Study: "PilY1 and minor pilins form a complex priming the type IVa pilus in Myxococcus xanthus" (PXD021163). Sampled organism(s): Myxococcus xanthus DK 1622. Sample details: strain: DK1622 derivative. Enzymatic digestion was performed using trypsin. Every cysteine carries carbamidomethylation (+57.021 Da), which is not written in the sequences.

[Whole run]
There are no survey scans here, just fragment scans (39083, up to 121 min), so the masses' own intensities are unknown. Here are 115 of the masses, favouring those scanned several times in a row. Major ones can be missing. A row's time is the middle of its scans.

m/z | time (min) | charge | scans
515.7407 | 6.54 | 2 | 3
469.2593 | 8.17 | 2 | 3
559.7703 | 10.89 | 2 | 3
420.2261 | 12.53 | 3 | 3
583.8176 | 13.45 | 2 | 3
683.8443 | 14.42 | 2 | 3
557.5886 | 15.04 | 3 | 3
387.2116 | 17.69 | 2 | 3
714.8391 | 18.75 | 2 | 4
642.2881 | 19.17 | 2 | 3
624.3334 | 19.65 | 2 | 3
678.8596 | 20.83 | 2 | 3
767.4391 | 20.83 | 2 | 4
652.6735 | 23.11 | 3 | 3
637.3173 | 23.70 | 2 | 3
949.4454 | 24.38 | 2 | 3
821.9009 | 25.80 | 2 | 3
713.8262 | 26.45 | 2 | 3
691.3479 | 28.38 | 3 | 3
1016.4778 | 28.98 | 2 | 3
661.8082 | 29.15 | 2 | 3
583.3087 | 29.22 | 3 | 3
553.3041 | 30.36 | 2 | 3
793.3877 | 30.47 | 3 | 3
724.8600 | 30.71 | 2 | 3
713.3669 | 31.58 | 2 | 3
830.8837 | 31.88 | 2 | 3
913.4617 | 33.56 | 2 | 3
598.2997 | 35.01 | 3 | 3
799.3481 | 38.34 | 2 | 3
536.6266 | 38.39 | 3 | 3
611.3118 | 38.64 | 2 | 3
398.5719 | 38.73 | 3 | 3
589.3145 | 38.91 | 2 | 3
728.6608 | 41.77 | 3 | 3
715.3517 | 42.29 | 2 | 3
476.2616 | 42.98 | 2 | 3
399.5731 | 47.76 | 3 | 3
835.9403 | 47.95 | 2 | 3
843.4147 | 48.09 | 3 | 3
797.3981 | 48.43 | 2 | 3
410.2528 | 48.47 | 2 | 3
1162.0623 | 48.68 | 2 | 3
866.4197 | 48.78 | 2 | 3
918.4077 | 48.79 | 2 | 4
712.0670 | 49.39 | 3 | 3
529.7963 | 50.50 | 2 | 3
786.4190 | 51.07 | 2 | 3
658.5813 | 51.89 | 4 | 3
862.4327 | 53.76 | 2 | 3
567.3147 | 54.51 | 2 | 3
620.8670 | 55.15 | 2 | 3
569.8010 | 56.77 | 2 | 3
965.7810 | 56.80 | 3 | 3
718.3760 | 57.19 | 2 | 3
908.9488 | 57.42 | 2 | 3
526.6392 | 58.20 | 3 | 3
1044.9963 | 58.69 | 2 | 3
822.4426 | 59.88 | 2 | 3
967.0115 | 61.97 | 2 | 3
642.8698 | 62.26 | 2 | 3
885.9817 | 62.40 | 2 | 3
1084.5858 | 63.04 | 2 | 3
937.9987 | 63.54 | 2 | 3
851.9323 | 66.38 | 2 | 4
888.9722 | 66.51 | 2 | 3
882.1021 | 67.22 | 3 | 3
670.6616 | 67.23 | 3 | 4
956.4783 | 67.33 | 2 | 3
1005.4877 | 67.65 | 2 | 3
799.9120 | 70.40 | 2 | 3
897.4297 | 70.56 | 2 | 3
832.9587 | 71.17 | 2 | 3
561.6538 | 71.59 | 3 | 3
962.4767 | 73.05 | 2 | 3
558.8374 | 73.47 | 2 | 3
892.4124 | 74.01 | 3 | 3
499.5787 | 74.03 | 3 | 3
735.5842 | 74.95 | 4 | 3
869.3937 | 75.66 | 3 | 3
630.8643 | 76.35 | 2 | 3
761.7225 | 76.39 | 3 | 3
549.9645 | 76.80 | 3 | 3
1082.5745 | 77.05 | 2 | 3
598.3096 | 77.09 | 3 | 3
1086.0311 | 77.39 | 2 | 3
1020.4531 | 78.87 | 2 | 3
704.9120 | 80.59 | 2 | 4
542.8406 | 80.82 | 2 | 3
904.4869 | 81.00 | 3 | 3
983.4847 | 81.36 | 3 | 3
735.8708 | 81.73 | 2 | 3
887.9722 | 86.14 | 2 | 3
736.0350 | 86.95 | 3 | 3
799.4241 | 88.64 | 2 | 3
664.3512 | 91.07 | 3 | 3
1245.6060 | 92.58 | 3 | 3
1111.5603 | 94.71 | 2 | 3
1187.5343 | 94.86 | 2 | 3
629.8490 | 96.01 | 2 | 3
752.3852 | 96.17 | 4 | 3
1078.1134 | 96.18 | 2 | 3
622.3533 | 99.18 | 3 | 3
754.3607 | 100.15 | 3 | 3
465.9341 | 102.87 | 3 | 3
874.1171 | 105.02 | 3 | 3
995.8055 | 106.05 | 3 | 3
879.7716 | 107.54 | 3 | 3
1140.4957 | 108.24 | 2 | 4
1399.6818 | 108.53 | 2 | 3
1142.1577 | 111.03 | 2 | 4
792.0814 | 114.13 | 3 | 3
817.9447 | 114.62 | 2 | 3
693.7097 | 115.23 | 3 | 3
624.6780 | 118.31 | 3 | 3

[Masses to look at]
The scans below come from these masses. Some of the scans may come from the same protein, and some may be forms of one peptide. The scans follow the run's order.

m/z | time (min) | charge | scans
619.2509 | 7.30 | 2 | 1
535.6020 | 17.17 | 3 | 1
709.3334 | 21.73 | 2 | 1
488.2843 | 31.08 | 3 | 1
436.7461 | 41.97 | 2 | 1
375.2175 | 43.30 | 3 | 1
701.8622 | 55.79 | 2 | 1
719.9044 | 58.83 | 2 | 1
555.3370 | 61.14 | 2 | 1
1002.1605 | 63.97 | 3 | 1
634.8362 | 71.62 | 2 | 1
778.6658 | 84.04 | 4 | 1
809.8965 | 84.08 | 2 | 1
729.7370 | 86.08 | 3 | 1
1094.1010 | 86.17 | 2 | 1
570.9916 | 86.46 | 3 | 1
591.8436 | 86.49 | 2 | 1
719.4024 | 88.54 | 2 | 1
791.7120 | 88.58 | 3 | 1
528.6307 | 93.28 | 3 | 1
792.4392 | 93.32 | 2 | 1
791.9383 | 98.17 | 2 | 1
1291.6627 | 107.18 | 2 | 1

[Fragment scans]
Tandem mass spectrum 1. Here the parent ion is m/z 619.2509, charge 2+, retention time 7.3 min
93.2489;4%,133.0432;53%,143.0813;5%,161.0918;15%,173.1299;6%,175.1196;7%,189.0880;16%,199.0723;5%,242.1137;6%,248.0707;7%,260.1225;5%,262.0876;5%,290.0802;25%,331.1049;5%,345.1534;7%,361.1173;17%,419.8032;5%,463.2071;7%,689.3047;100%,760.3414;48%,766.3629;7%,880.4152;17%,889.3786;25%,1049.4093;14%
Best hit: TSCEAPECQR 99%
Interpreted peaks:
175.1196	y1
463.2071	y3
689.3047	y5
345.1534	y5²⁺
760.3414	y6
889.3786	y7
1049.4093	y8
189.0880	b2
331.1049	b3-H2O
161.0918	a2
248.0707	SC internal
262.0876	CE-CO internal
290.0802	CE internal
361.1173	CEA internal
133.0432	immonium C(cam)

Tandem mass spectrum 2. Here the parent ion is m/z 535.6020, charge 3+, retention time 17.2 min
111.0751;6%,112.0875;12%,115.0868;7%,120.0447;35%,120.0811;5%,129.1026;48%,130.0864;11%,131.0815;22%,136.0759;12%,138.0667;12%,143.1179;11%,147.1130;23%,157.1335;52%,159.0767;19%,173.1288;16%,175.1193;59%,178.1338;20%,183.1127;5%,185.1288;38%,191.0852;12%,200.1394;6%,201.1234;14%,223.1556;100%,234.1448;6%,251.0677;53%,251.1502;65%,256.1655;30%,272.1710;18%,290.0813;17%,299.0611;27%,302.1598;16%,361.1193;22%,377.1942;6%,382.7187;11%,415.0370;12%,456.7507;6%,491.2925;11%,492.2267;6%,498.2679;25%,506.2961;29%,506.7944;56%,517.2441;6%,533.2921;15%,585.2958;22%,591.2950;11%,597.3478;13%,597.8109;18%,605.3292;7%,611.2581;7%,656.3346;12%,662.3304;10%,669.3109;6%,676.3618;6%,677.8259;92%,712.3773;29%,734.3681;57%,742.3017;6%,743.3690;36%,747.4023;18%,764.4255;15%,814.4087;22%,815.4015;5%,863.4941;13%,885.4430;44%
Best hit: HLCEAMVAAGHRPR 99%
Interpreted peaks:
175.1193	y1
272.1710	y2
764.4255	y7
382.7187	y7²⁺
863.4941	y8
533.2921	y10²⁺
597.8109	y11²⁺
677.8259	y12²⁺
734.3681	y13²⁺
251.1502	b2
611.2581	b5
742.3017	b6
492.2267	b9²⁺
605.3292	y5-NH3
676.3618	y6-NH3
747.4023	y7-NH3
669.3109	y12-NH3²⁺
223.1556	a2
361.1193	CEA internal
112.0875	immonium R-NH3
Probable co-eluting peptide: AIAASASPPER (2+, m/z 535.29): b2 185.1288, b3 256.1655, y4 498.2679, y5 585.2958, y6 656.3346, y7 743.3690, y8 814.4087, y9 885.4430

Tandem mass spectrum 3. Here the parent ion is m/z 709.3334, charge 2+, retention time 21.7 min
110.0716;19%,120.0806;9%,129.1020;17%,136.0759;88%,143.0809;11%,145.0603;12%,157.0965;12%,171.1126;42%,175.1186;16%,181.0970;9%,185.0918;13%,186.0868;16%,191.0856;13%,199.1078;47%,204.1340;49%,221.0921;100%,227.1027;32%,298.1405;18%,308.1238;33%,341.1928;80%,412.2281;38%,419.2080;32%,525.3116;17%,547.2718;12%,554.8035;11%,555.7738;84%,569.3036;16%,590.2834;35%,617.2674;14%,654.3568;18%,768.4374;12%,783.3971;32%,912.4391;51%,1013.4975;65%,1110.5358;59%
Best hit: YGSPTEEELAHGK 99%
Interpreted peaks:
204.1340	y2
341.1928	y3
412.2281	y4
525.3116	y5
654.3568	y6
783.3971	y7
912.4391	y8
1013.4975	y9
1110.5358	y10
555.7738	y10²⁺
221.0921	b2
308.1238	b3
129.1020	y1-H2O
590.2834	y11-H2O²⁺
145.0603	GS internal
157.0965	SP-CO internal
171.1126	PT-CO internal
181.0970	PT-H2O internal
185.0918	SP internal
199.1078	PT internal
110.0716	immonium H
136.0759	immonium Y

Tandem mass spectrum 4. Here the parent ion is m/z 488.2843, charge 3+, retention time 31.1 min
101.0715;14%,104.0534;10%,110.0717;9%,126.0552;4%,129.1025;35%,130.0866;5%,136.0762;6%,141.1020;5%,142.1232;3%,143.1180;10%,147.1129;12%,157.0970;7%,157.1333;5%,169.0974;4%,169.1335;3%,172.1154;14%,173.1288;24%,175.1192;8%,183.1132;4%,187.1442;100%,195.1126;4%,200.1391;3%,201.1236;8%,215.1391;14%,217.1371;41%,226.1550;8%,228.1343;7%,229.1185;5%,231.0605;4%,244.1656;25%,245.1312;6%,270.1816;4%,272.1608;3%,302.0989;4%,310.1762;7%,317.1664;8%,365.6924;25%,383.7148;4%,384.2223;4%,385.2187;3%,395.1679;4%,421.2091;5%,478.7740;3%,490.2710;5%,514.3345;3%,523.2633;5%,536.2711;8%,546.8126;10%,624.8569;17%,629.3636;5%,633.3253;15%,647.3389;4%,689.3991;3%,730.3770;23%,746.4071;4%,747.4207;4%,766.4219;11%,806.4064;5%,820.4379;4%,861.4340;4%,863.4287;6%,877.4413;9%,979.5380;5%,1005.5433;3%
Best hit: TLGVLNVHDAAKPK 99%
Interpreted peaks:
147.1129	y1
244.1656	y2
514.3345	y5
629.3636	y6
766.4219	y7
383.7148	y7²⁺
979.5380	y9
490.2710	y9²⁺
546.8126	y10²⁺
624.8569	y12²⁺
215.1391	b2
272.1608	b3
129.1025	y1-H2O
130.0866	y1-NH3
226.1550	y2-H2O
187.1442	a2
270.1816	LGV internal
384.2223	GVLN internal
395.1679	HDAA internal
110.0717	immonium H

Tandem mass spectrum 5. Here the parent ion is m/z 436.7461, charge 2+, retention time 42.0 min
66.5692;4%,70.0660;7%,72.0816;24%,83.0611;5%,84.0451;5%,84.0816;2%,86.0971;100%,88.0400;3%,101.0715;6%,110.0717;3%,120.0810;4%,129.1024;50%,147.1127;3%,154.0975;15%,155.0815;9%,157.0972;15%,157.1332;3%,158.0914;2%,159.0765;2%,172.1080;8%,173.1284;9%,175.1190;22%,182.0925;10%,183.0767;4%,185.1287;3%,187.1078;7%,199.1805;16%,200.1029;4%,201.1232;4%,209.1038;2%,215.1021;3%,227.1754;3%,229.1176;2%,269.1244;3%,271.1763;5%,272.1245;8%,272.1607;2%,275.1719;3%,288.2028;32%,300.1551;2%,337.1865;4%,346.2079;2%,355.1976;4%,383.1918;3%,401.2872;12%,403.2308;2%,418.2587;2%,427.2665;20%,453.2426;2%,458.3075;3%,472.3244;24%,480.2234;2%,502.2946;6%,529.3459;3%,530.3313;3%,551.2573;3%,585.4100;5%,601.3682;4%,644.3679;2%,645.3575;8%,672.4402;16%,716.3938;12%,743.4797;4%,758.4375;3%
Best hit: GVDVVDLR 99%
Interpreted peaks:
175.1190	y1
288.2028	y2
403.2308	y3
502.2946	y4
601.3682	y5
716.3938	y6
157.0972	b2
272.1245	b3
158.0914	y1-NH3
271.1763	y2-NH3
129.1024	a2
187.1078	VD-CO internal
201.1232	DL-CO internal
215.1021	VD internal
229.1176	DL internal
72.0816	immonium V
86.0971	immonium L/I
88.0400	immonium D
Probable co-eluting peptide: QASLAIIR (2+, m/z 436.27): b2 200.1029, y3 401.2872, y4 472.3244, y5 585.4100, y6 672.4402, y7 743.4797

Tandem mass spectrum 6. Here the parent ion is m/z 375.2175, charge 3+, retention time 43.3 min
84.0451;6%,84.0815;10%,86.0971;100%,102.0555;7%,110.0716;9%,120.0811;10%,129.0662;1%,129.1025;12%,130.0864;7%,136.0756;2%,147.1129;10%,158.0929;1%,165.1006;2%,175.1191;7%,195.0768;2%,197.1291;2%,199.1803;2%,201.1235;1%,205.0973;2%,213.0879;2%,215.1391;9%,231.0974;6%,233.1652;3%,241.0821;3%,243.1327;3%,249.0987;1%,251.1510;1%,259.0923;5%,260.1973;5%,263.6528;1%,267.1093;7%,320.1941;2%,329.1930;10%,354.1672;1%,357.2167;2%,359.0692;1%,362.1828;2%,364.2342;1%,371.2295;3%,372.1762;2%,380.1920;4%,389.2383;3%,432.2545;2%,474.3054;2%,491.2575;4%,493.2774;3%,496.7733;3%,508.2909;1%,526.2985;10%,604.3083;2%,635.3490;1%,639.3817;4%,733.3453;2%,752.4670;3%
Best hit: IEELIHELK 99%
Interpreted peaks:
147.1129	y1
260.1973	y2
389.2383	y3
526.2985	y4
263.6528	y4²⁺
639.3817	y5
320.1941	y5²⁺
752.4670	y6
243.1327	b2
372.1762	b3
129.1025	y1-H2O
130.0864	y1-NH3
371.2295	y3-H2O
508.2909	y4-H2O
432.2545	y7-H2O²⁺
496.7733	y8-H2O²⁺
354.1672	b3-H2O
215.1391	a2
231.0974	EE-CO internal
241.0821	EE-H2O internal
249.0987	HE-H2O internal
251.1510	IH internal
259.0923	EE internal
267.1093	HE internal
362.1828	IHE-H2O internal
364.2342	LIH internal
380.1920	IHE internal
493.2774	ELIH internal
84.0451	immonium E-H2O
84.0815	immonium K-NH3
86.0971	immonium L/I
102.0555	immonium E
110.0716	immonium H

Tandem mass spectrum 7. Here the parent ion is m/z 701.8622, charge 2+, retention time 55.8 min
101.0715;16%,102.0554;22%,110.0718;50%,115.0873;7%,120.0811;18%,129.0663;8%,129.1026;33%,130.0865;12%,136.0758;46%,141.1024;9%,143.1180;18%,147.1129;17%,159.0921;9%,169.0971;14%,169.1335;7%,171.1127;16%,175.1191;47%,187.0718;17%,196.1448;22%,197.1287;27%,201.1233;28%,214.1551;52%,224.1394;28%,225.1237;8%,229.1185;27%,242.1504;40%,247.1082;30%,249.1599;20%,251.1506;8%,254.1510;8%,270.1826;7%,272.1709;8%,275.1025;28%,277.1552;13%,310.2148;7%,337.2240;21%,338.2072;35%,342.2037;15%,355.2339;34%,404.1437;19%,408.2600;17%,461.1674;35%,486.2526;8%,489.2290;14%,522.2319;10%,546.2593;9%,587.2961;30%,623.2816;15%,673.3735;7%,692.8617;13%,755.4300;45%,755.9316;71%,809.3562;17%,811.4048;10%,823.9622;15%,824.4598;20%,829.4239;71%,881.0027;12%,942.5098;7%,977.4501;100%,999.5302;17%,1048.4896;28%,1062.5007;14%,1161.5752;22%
Best hit: QLLAPAWTCSGAK 99%
Interpreted peaks:
147.1129	y1
522.2319	y5
623.2816	y6
809.3562	y7
977.4501	y9
489.2290	y9²⁺
1048.4896	y10
1161.5752	y11
242.1504	b2
355.2339	b3
129.1026	y1-H2O
130.0865	y1-NH3
201.1233	y2-NH3
224.1394	b2-H2O
225.1237	b2-NH3
337.2240	b3-H2O
338.2072	b3-NH3
408.2600	b4-H2O
101.0715	a1
214.1551	a2
692.8617	precursor-H2O²⁺
159.0921	immonium W

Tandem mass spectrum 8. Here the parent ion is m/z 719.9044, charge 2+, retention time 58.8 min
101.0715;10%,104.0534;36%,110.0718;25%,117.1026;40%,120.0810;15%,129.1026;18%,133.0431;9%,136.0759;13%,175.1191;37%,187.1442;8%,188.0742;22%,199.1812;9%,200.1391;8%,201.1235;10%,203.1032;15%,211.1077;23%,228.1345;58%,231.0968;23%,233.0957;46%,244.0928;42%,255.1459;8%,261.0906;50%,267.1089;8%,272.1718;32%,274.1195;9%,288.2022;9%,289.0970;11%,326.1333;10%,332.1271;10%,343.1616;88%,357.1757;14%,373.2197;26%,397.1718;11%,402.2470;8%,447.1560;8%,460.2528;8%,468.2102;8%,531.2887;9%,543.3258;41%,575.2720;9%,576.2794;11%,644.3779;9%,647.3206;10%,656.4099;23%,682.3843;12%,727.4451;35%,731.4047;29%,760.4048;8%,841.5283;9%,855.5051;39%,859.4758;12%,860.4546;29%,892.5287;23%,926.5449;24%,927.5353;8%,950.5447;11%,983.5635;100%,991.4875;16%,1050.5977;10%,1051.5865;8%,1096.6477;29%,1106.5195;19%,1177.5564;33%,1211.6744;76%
Best hit: VQDLGAQALGLTPR 99%
Interpreted peaks:
175.1191	y1
272.1718	y2
373.2197	y3
543.3258	y5
656.4099	y6
727.4451	y7
855.5051	y8
926.5449	y9
983.5635	y10
1096.6477	y11
1211.6744	y12
228.1345	b2
343.1616	b3
255.1459	y2-NH3
211.1077	b2-NH3
326.1333	b3-NH3
200.1391	a2
244.0928	QD internal
357.1757	QDL internal
101.0715	immonium Q

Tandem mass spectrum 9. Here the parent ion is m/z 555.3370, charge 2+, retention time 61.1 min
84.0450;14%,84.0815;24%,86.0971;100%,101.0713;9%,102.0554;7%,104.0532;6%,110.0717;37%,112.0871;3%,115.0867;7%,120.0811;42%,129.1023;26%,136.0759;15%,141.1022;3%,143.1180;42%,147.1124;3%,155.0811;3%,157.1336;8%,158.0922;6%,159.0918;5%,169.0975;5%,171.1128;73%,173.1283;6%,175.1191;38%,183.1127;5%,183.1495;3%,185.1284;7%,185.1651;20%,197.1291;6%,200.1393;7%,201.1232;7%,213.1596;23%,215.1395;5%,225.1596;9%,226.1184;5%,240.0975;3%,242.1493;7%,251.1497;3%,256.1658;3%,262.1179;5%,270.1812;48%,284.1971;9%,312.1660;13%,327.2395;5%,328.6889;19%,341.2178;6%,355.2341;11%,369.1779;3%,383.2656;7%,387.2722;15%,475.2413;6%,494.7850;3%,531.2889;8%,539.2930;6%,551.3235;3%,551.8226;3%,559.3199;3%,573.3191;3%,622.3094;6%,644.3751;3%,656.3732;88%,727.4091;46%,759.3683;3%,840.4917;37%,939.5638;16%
Best hit: AVVLAPGDVLR 99%
Interpreted peaks:
175.1191	y1
387.2722	y3
559.3199	y5
656.3732	y6
328.6889	y6²⁺
727.4091	y7
840.4917	y8
939.5638	y9
171.1128	b2
270.1812	b3
383.2656	b4
158.0922	y1-NH3
143.1180	a2
141.1022	AP-CO internal
155.0811	PG internal
157.1336	LA-CO internal
169.0975	AP internal
185.1284	LA internal
185.1651	VL-CO internal
213.1596	VL internal
226.1184	APG internal
284.1971	VLA internal
369.1779	PGDV internal
86.0971	immonium L/I
112.0871	immonium R-NH3

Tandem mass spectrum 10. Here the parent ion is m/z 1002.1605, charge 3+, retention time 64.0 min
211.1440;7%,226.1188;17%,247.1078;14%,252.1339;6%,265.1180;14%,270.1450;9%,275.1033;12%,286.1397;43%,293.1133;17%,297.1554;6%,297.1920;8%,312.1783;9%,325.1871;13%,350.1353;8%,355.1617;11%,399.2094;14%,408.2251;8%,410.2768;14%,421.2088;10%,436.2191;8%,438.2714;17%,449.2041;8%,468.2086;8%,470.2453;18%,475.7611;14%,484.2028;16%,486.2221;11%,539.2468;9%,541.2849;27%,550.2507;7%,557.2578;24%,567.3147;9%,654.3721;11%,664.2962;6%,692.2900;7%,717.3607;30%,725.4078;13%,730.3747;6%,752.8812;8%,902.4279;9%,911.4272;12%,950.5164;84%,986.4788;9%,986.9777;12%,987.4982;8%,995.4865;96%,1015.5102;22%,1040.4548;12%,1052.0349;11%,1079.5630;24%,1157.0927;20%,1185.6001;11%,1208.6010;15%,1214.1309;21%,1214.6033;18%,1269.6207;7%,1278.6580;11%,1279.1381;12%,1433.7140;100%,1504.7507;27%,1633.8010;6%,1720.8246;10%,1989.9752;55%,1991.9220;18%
Best hit: GVEYEGGPLLPATSEAPQEEPQALAASHR 99%
Interpreted peaks:
312.1783	y2
399.2094	y3
470.2453	y4
541.2849	y5
654.3721	y6
725.4078	y7
950.5164	y9
475.7611	y9²⁺
1079.5630	y10
1208.6010	y11
1433.7140	y13
717.3607	y13²⁺
1504.7507	y14
752.8812	y14²⁺
1633.8010	y15
1720.8246	y16
1989.9752	y19
995.4865	y19²⁺
1052.0349	y20²⁺
1157.0927	y22²⁺
1185.6001	y23²⁺
1214.1309	y24²⁺
286.1397	b3
449.2041	b4
692.2900	b7
902.4279	b9
1015.5102	b10
986.4788	y19-H2O²⁺
986.9777	y19-NH3²⁺
1269.6207	y25-H2O²⁺
421.2088	a4
664.2962	a7
211.1440	PL internal
226.1188	PQ internal
252.1339	PAT-H2O internal
265.1180	EY-CO internal
270.1450	PAT internal
275.1033	EY-H2O internal
293.1133	EY internal
297.1554	APQ internal
325.1871	GGPL internal
350.1353	YEG internal
355.1617	PQE internal
484.2028	PQEE internal
486.2221	PATSE internal
557.2578	PATSEA internal

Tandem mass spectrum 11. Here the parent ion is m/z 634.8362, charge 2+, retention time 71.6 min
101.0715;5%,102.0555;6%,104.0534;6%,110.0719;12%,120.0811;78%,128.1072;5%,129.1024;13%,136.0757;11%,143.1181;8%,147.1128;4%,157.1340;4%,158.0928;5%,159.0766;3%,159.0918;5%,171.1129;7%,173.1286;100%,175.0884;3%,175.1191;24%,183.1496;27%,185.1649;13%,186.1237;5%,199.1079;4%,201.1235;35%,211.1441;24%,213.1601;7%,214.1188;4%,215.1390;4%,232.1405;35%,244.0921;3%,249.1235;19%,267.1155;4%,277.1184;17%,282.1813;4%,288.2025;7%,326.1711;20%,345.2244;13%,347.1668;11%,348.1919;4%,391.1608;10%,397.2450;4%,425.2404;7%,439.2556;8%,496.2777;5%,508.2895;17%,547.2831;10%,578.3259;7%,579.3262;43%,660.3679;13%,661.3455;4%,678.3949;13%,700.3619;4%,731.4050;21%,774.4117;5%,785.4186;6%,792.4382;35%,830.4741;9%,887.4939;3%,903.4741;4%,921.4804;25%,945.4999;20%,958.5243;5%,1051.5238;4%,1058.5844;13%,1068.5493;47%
Best hit: SIFENVAYGLR 99%
Interpreted peaks:
175.1191	y1
288.2025	y2
345.2244	y3
508.2895	y4
579.3262	y5
678.3949	y6
792.4382	y7
921.4804	y8
1068.5493	y9
201.1235	b2
348.1919	b3
158.0928	y1-NH3
903.4741	y8-H2O
1051.5238	y9-NH3
173.1286	a2
143.1181	VA-CO internal
171.1129	VA internal
186.1237	NV-CO internal
214.1188	NV internal
244.0921	EN internal
249.1235	FE-CO internal
277.1184	FE internal
391.1608	FEN internal
102.0555	immonium E
120.0811	immonium F
136.0757	immonium Y
Probable co-eluting peptide: LPLDVALTVDGR (2+, m/z 634.87): b2 211.1441, y2 232.1405, y3 347.1668, b4 439.2556, y5 547.2831, y6 660.3679, y7 731.4050, y8 830.4741, y9 945.4999, y10 1058.5844

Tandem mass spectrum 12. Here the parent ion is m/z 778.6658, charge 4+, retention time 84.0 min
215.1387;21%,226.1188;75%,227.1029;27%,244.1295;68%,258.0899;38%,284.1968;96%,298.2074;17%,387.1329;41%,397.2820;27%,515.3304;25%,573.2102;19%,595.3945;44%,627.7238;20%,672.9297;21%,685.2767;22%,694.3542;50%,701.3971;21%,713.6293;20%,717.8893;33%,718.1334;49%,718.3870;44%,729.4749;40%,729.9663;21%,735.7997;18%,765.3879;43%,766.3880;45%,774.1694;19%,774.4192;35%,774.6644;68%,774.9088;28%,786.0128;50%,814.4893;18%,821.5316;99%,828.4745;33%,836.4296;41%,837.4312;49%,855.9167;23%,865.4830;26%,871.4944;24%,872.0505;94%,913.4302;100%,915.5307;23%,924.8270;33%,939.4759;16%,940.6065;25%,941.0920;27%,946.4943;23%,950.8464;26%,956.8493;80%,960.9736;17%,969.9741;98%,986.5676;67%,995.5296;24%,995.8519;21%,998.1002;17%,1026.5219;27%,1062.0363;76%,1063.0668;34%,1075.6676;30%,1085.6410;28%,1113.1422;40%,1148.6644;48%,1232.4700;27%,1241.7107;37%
Best hit: KDPCEWATEDHTALLLRPAGALAPLPLR 90%
Interpreted peaks:
595.3945	y5
1075.6676	y11
672.9297	y13²⁺
729.4749	y14²⁺
786.0128	y15²⁺
821.5316	y16²⁺
872.0505	y17²⁺
998.1002	y19²⁺
1113.1422	y21²⁺
1148.6644	y22²⁺
1241.7107	y23²⁺
956.8493	y26³⁺
717.8893	y26⁴⁺
244.1295	b2
685.2767	b11²⁺
735.7997	b12²⁺
226.1188	b2-H2O
227.1029	b2-NH3
774.1694	precursor-H2O⁴⁺
774.4192	precursor-NH3⁴⁺
387.1329	PCE internal
573.2102	PCEW internal
774.6644	precursor-NH3⁴⁺+i
774.9088	precursor-NH3⁴⁺+2i

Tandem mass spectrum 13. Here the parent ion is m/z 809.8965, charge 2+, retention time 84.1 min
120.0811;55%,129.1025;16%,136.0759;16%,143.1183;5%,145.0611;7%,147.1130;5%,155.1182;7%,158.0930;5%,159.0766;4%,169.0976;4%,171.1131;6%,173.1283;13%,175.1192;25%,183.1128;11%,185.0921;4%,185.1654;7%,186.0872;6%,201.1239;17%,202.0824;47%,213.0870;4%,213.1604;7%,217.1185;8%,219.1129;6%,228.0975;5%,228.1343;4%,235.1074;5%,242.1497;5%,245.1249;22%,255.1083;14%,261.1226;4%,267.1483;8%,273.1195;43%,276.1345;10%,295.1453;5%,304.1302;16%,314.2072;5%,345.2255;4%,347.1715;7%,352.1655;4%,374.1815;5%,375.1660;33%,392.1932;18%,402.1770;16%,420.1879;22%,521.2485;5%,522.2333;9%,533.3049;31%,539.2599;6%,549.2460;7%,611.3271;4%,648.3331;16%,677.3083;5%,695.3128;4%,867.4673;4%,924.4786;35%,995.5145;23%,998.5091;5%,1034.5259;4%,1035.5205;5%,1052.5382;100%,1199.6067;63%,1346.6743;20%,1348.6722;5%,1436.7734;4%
Best hit: SGGAFFGALYDSTGLR 99%
Interpreted peaks:
175.1192	y1
345.2255	y3
533.3049	y5
648.3331	y6
924.4786	y8
995.5145	y9
1052.5382	y10
1199.6067	y11
1346.6743	y12
145.0611	b2
202.0824	b3
273.1195	b4
420.1879	b5
695.3128	b8
158.0930	y1-NH3
1034.5259	y10-H2O
1035.5205	y10-NH3
255.1083	b4-H2O
402.1770	b5-H2O
549.2460	b6-H2O
677.3083	b8-H2O
245.1249	a4
392.1932	a5
143.1183	GL-CO internal
159.0766	TG internal
171.1131	GL internal
186.0872	GGA internal
219.1129	AF internal
242.1497	GAL internal
267.1483	FF-CO internal
276.1345	GAF internal
295.1453	FF internal
352.1655	FFG internal
120.0811	immonium F
136.0759	immonium Y

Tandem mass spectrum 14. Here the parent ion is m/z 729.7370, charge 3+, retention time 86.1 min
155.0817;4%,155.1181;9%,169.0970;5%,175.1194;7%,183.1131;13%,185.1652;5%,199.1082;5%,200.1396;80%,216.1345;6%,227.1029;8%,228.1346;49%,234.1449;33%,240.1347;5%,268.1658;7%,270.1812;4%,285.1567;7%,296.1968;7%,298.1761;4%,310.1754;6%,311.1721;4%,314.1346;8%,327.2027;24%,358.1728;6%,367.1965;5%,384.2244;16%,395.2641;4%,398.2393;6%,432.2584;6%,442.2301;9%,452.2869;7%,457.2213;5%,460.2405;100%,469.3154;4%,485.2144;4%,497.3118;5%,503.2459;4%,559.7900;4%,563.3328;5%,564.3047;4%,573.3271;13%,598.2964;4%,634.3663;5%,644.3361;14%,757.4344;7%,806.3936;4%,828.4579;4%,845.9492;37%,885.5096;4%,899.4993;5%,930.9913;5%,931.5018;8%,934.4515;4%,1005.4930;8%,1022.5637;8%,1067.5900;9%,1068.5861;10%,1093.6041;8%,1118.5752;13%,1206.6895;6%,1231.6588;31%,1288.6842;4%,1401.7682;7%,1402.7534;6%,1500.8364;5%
Best hit: NLVGLPGSGWLAHQAIIPESK 99%
Interpreted peaks:
234.1449	y2
460.2405	y4
573.3271	y5
885.5096	y8
1022.5637	y9
1093.6041	y10
1206.6895	y11
845.9492	y16²⁺
930.9913	y18²⁺
228.1346	b2
327.2027	b3
384.2244	b4
497.3118	b5
216.1345	y2-H2O
442.2301	y4-H2O
310.1754	b3-NH3
367.1965	b4-NH3
200.1396	a2
469.3154	a5
155.0817	PG internal
199.1082	PE-CO internal
227.1029	PE internal
268.1658	GLP internal
270.1812	LVG internal
314.1346	PES internal
395.2641	AIIP internal
485.2144	PGSGW internal
598.2964	PGSGWL internal

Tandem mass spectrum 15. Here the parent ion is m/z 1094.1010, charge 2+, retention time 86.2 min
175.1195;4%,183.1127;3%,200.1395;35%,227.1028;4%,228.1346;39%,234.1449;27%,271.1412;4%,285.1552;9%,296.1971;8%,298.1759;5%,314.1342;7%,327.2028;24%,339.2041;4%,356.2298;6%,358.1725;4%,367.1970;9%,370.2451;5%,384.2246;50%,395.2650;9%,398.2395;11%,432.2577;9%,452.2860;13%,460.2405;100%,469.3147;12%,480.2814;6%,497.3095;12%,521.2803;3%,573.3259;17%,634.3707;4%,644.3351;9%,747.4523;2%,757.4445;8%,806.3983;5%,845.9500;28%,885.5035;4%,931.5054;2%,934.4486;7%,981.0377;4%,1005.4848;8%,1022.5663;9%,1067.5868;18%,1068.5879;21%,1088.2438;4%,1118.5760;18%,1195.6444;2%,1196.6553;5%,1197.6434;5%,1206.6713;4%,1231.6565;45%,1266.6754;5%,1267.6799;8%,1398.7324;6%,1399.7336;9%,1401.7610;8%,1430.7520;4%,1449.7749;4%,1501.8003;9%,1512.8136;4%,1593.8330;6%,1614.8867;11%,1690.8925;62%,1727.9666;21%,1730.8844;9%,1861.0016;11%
The same neutral mass as scan 14, in a different charge state and at about the same time. Recurring here: that scan's b5, y2, y4, y5, y8, y9, y11 and y16²⁺.
Best hit: NLVGLPGSGWLAHQAIIPESK 99%
Interpreted peaks:
234.1449	y2
460.2405	y4
573.3259	y5
757.4445	y7
885.5035	y8
1022.5663	y9
1206.6713	y11
1449.7749	y13
1593.8330	y15
1690.8925	y16
845.9500	y16²⁺
1861.0016	y18
228.1346	b2
327.2028	b3
384.2246	b4
497.3095	b5
1430.7520	b14
1501.8003	b15
1614.8867	b16
1727.9666	b17
367.1970	b4-NH3
480.2814	b5-NH3
200.1395	a2
356.2298	a4
469.3147	a5
227.1028	PE internal
314.1342	PES internal
395.2650	AIIP internal

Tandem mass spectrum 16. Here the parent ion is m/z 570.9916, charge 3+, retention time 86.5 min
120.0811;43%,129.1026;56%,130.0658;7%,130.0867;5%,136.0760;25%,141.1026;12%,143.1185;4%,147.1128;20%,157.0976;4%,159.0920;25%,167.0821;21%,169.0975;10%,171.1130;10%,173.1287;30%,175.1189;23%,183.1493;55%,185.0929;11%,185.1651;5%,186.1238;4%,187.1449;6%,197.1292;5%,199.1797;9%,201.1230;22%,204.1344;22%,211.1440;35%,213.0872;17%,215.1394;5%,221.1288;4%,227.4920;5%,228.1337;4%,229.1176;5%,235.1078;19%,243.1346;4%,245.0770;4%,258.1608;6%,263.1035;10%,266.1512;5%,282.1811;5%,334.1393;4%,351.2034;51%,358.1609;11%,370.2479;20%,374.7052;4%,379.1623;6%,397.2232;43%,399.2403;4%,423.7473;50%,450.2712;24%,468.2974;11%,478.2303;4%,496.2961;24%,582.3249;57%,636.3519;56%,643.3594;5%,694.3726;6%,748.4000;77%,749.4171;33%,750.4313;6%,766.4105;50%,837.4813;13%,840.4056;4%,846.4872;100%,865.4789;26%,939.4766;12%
Best hit: KLGAPDPSVPLWVFGK 99%
Interpreted peaks:
147.1128	y1
204.1344	y2
351.2034	y3
450.2712	y4
636.3519	y5
846.4872	y7
423.7473	y7²⁺
370.2479	b4
582.3249	b6
766.4105	b8
865.4789	b9
129.1026	y1-H2O
130.0867	y1-NH3
186.1238	y2-H2O
282.1811	b3-NH3
141.1026	b3-H2O²⁺
748.4000	b8-H2O
374.7052	b8-H2O²⁺
837.4813	a9
143.1185	LG-CO internal
157.0976	PS-CO internal
167.0821	PS-H2O internal
169.0975	AP internal
171.1130	LG internal
183.1493	PL-CO internal
185.0929	PS internal
197.1292	VP internal
211.1440	PL internal
213.0872	PD internal
397.2232	PLW internal
399.2403	LWV internal
643.3594	PLWVF internal
120.0811	immonium F
159.0920	immonium W

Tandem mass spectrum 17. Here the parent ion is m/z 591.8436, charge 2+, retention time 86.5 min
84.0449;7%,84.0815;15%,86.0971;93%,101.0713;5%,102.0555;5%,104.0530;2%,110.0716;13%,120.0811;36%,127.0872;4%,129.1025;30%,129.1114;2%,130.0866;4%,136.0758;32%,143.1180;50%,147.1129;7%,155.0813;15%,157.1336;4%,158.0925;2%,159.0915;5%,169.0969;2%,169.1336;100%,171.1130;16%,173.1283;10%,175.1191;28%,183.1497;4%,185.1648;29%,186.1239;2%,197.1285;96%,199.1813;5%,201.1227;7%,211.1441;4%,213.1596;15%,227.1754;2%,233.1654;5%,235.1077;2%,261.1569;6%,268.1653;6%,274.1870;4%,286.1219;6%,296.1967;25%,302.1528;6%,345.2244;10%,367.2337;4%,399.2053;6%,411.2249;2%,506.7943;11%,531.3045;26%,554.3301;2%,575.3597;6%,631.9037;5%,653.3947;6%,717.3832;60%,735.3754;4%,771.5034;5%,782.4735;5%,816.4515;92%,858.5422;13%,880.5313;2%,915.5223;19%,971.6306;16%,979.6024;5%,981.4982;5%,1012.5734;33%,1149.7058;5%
Best hit: AVPVVWWAVR 99%
Interpreted peaks:
175.1191	y1
274.1870	y2
345.2244	y3
531.3045	y4
717.3832	y5
816.4515	y6
915.5223	y7
1012.5734	y8
506.7943	y8²⁺
171.1130	b2
268.1653	b3
367.2337	b4
158.0925	y1-NH3
143.1180	a2
296.1967	VPV internal
159.0915	immonium W

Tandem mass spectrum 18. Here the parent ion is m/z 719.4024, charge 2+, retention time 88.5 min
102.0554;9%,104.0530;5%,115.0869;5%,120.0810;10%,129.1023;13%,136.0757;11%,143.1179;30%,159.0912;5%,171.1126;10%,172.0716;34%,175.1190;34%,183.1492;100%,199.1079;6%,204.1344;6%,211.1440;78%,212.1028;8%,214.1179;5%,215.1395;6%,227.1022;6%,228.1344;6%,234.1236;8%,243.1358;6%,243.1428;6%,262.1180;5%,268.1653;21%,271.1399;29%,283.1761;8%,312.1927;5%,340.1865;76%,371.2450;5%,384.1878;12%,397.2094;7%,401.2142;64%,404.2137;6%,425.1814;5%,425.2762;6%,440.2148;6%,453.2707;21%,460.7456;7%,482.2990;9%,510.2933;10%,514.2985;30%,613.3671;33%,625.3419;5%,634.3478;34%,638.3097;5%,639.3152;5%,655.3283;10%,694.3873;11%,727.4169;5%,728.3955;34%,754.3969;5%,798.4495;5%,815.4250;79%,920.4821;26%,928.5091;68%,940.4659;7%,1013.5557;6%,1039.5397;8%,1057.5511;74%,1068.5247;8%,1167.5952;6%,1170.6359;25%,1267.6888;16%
Best hit: GLPLELSDVLPER 70% or GLPLELSDVIPER 30%
The I/L forms fit the peaks equally well.
Interpreted peaks, taking the likeliest candidate:
175.1190	y1
401.2142	y3
514.2985	y4
613.3671	y5
728.3955	y6
815.4250	y7
928.5091	y8
1057.5511	y9
1170.6359	y10
1267.6888	y11
634.3478	y11²⁺
171.1126	b2
268.1653	b3
510.2933	b5
384.1878	y3-NH3
1039.5397	y9-H2O
625.3419	y11-H2O²⁺
143.1179	a2
482.2990	a5
183.1492	LP-CO internal
199.1079	PE-CO internal
211.1440	LP internal
215.1395	LE-CO internal
227.1022	PE internal
243.1358	LE internal
340.1865	PLE internal
453.2707	LPLE internal
655.3283	PLELSD internal
102.0554	immonium E

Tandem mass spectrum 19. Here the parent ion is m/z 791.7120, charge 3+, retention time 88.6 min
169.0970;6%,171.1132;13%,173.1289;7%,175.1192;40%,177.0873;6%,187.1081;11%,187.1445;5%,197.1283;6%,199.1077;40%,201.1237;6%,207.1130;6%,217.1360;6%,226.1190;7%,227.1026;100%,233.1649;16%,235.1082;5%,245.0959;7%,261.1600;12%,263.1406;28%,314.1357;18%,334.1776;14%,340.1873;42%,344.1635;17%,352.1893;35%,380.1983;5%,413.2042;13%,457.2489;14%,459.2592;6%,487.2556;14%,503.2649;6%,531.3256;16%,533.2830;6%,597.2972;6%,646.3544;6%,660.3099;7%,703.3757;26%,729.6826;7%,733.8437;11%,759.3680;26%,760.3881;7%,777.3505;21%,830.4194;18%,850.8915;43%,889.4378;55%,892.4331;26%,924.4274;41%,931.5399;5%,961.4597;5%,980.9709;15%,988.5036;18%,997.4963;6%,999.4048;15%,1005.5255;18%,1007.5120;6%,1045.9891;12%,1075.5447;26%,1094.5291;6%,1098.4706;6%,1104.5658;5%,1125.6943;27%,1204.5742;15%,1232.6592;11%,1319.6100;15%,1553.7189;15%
Best hit: VSPEIFFSFDESVGEGDKIDR 99%
Interpreted peaks:
175.1192	y1
531.3256	y4
646.3544	y5
703.3757	y6
352.1893	y6²⁺
889.4378	y8
988.5036	y9
1075.5447	y10
1204.5742	y11
1319.6100	y12
660.3099	y12²⁺
733.8437	y13²⁺
1553.7189	y14
850.8915	y15²⁺
924.4274	y16²⁺
980.9709	y17²⁺
729.6826	y19³⁺
187.1081	b2
413.2042	b4
169.0970	b2-H2O
199.1077	PE-CO internal
207.1130	FS-CO internal
227.1026	PE internal
233.1649	IF-CO internal
235.1082	FS internal
261.1600	IF internal
314.1357	SPE internal
340.1873	PEI internal
487.2556	PEIF internal

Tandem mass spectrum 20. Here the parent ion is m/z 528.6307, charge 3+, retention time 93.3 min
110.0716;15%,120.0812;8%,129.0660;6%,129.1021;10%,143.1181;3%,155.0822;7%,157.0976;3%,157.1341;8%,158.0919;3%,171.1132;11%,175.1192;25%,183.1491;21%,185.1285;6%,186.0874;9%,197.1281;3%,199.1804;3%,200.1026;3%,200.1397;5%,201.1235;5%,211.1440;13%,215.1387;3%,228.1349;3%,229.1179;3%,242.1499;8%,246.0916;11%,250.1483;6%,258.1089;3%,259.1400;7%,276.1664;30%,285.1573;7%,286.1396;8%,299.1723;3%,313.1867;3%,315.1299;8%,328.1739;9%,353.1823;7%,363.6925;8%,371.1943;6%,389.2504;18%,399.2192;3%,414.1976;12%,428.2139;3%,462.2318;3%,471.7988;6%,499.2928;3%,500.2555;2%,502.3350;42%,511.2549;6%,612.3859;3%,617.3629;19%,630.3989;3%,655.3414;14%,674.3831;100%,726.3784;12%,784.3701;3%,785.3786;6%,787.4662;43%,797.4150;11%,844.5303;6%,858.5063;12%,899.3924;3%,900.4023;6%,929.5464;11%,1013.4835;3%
Best hit: VGQEIQAAIGDLLTR 99%
Interpreted peaks:
175.1192	y1
276.1664	y2
389.2504	y3
502.3350	y4
617.3629	y5
674.3831	y6
787.4662	y7
858.5063	y8
929.5464	y9
157.0976	b2
285.1573	b3
414.1976	b4
655.3414	b6
726.3784	b7
797.4150	b8
158.0919	y1-NH3
259.1400	y2-NH3
129.1021	a2
143.1181	IG-CO internal
157.1341	AI-CO internal
171.1132	IG internal
185.1285	AI internal
186.0874	GQ internal
197.1281	LT-H2O internal
200.1026	QA internal
201.1235	DL-CO internal
215.1387	LT internal
229.1179	DL internal
242.1499	IQ internal
258.1089	QE internal
286.1396	IGD internal
313.1867	IQA internal
315.1299	GQE internal
353.1823	QEI-H2O internal
371.1943	QEI internal
428.2139	GQEI internal

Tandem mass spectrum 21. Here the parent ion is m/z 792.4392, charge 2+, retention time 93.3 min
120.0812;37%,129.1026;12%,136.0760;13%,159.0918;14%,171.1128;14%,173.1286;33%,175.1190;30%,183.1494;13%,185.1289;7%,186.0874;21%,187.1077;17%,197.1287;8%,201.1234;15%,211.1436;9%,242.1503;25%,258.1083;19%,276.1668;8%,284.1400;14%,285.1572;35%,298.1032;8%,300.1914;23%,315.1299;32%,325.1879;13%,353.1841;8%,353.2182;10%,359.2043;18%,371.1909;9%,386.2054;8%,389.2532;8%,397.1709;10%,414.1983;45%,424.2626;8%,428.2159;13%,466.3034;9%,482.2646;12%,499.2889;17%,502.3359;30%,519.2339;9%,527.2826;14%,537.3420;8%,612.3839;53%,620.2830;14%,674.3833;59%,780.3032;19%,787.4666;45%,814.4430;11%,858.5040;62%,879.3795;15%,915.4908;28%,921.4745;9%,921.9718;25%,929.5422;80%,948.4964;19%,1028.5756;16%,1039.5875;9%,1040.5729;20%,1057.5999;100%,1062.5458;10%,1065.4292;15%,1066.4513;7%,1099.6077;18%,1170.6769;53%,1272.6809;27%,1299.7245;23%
Same neutral mass as scan 20, at another charge and at about the same time. The peaks in common include scan 20's y1, y2, y3, y4, y6, y7, y8 and y9.
Best hit: VGQEIQAAIGDLLTR 99%
Interpreted peaks:
175.1190	y1
276.1668	y2
389.2532	y3
502.3359	y4
674.3833	y6
787.4666	y7
858.5040	y8
929.5422	y9
1057.5999	y10
1170.6769	y11
1299.7245	y12
285.1572	b3
414.1983	b4
527.2826	b5
1039.5875	y10-H2O
1040.5729	y10-NH3
397.1709	b4-NH3
129.1026	a2
386.2054	a4
499.2889	a5
171.1128	IG internal
185.1289	AI internal
186.0874	GQ internal
242.1503	IQ internal
258.1083	QE internal
315.1299	GQE internal
353.1841	QEI-H2O internal
371.1909	QEI internal
428.2159	GQEI internal

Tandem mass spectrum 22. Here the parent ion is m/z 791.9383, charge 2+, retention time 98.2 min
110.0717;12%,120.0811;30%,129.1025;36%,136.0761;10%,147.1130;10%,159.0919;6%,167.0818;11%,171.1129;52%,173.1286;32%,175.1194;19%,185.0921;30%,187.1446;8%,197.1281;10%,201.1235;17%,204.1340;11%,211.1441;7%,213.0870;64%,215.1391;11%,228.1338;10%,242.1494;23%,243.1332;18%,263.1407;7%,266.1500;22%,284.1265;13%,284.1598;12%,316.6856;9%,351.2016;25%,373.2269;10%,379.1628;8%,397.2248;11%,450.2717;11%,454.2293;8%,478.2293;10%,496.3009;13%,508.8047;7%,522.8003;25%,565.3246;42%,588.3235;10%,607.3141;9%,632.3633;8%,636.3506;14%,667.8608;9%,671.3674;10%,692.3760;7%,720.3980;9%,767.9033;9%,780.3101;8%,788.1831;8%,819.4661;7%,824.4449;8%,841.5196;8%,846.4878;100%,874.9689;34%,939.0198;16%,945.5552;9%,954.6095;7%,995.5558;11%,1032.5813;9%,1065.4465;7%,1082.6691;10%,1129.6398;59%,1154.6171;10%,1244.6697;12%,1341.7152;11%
Against scan 16, the neutral mass is about 128.09 Da lighter. Shared peaks include scan 16's y1, y2, y3, y4, y5 and y7. Shifted by that mass: that scan's b4 to 242.1494 (b3 here), b6 to 454.2293 (b5 here).
Best hit: LGAPDPSVPLWVFGK 99%
Interpreted peaks:
147.1130	y1
204.1340	y2
351.2016	y3
450.2717	y4
636.3506	y5
846.4878	y7
945.5552	y8
1032.5813	y9
1129.6398	y10
565.3246	y10²⁺
1244.6697	y11
1341.7152	y12
671.3674	y12²⁺
171.1129	b2
242.1494	b3
454.2293	b5
129.1025	y1-H2O
167.0818	PS-H2O internal
185.0921	PS internal
197.1281	VP internal
211.1441	PL internal
213.0870	PD internal
266.1500	PSV-H2O internal
284.1265	APD internal
284.1598	PSV internal
397.2248	PLW internal
120.0811	immonium F
159.0919	immonium W

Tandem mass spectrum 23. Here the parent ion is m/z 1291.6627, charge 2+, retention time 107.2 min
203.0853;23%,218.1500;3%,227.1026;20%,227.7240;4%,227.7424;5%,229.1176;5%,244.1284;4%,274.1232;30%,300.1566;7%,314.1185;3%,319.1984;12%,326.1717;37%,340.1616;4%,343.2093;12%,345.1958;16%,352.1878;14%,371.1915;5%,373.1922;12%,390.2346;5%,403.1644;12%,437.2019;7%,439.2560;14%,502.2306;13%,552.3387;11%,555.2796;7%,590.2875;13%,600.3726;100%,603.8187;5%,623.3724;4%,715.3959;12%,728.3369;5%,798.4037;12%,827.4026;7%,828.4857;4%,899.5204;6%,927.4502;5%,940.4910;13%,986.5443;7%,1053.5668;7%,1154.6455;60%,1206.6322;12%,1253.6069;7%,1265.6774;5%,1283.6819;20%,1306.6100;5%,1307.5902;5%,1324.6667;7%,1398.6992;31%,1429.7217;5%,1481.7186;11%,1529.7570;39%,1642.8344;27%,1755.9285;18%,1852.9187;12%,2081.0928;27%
Best hit: AMAVEPEVLLMDEPASALDPIATAK 99%
Interpreted peaks:
218.1500	y2
319.1984	y3
390.2346	y4
600.3726	y6
715.3959	y7
828.4857	y8
899.5204	y9
986.5443	y10
1154.6455	y12
1283.6819	y13
1398.6992	y14
1529.7570	y15
1642.8344	y16
1755.9285	y17
2081.0928	y20
203.0853	b2
274.1232	b3
373.1922	b4
502.2306	b5
728.3369	b7
827.4026	b8
940.4910	b9
1053.5668	b10
1265.6774	y13-H2O
345.1958	a4
227.1026	EP internal
229.1176	VE internal
244.1284	ATA internal
300.1566	AVE internal
326.1717	VEP internal
439.2560	PEVL internal
552.3387	PEVLL internal
555.2796	PASALD internal

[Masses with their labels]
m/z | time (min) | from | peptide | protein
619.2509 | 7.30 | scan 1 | TSCEAPECQR | Lipoprotein (Q1DCR4)
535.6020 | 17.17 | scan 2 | HLCEAMVAAGHRPR | NAD-dependent epimerase/dehydratase domain-containing protein (Q1DC40)
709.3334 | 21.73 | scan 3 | YGSPTEEELAHGK | Lipoprotein (Q1DCR4)
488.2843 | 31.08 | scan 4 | TLGVLNVHDAAKPK | Lipoprotein (Q1DCR4)
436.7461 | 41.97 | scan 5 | GVDVVDLR | pstB
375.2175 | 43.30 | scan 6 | IEELIHELK | pstB
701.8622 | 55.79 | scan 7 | QLLAPAWTCSGAK | NAD-dependent epimerase/dehydratase domain-containing protein (Q1DC40)
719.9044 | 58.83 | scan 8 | VQDLGAQALGLTPR | NAD-dependent epimerase/dehydratase domain-containing protein (Q1DC40)
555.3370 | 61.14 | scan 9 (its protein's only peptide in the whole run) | AVVLAPGDVLR | mrpB (rests on one peptide)
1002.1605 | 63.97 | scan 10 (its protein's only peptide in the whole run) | GVEYEGGPLLPATSEAPQEEPQALAASHR | Transporter, small conductance mechanosensitive ion channel (MscS) family (Q1DEP9) (rests on one peptide)
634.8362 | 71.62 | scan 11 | SIFENVAYGLR | pstB
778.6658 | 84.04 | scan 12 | KDPCEWATEDHTALLLRPAGALAPLPLR | Lipoprotein (Q1DCR4)
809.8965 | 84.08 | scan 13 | SGGAFFGALYDSTGLR | Lipoprotein (Q1DCR4)
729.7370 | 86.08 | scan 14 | NLVGLPGSGWLAHQAIIPESK | Lipoprotein (Q1DCR4)
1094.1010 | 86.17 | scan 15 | NLVGLPGSGWLAHQAIIPESK | Lipoprotein (Q1DCR4)
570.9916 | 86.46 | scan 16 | KLGAPDPSVPLWVFGK | Lipoprotein (Q1DCR4)
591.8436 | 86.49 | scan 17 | AVPVVWWAVR | Lipoprotein (Q1DCR4)
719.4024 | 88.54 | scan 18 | GLPLELSDVLPER (I or L uncertain) | Lipoprotein (Q1DCR4)
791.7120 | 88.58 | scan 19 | VSPEIFFSFDESVGEGDKIDR | rbfA
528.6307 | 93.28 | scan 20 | VGQEIQAAIGDLLTR | rbfA
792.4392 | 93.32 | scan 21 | VGQEIQAAIGDLLTR | rbfA
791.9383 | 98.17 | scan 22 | LGAPDPSVPLWVFGK | Lipoprotein (Q1DCR4)
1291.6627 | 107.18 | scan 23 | AMAVEPEVLLMDEPASALDPIATAK | pstB

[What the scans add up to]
- Scans 1, 3, 4, 12, 13, 14, 15, 16, 17, 18 and 22: 10 peptides of Lipoprotein (MXAN_1302, Q1DCR4). These scans cover residues 56-76, 101-116, 124-133, 192-214, 243-286, 292-305 and 313-325 of its 333 residues.
- Scans 2, 7 and 8: 3 peptides of NAD-dependent epimerase/dehydratase domain-containing protein (MXAN_1531, Q1DC40). These scans cover residues 93-106, 235-248 and 284-296 of its 326 residues.
- Scans 5, 6, 11 and 23: 4 peptides of Phosphate import ATP-binding protein PstB (pstB, Q1D320). These scans cover residues 73-80, 96-106 and 157-190 of its 247 residues.
- Scans 19, 20 and 21: 2 peptides of Ribosome-binding factor A (rbfA, Q1DAM4). These scans cover residues 10-24 and 88-108 of its 119 residues.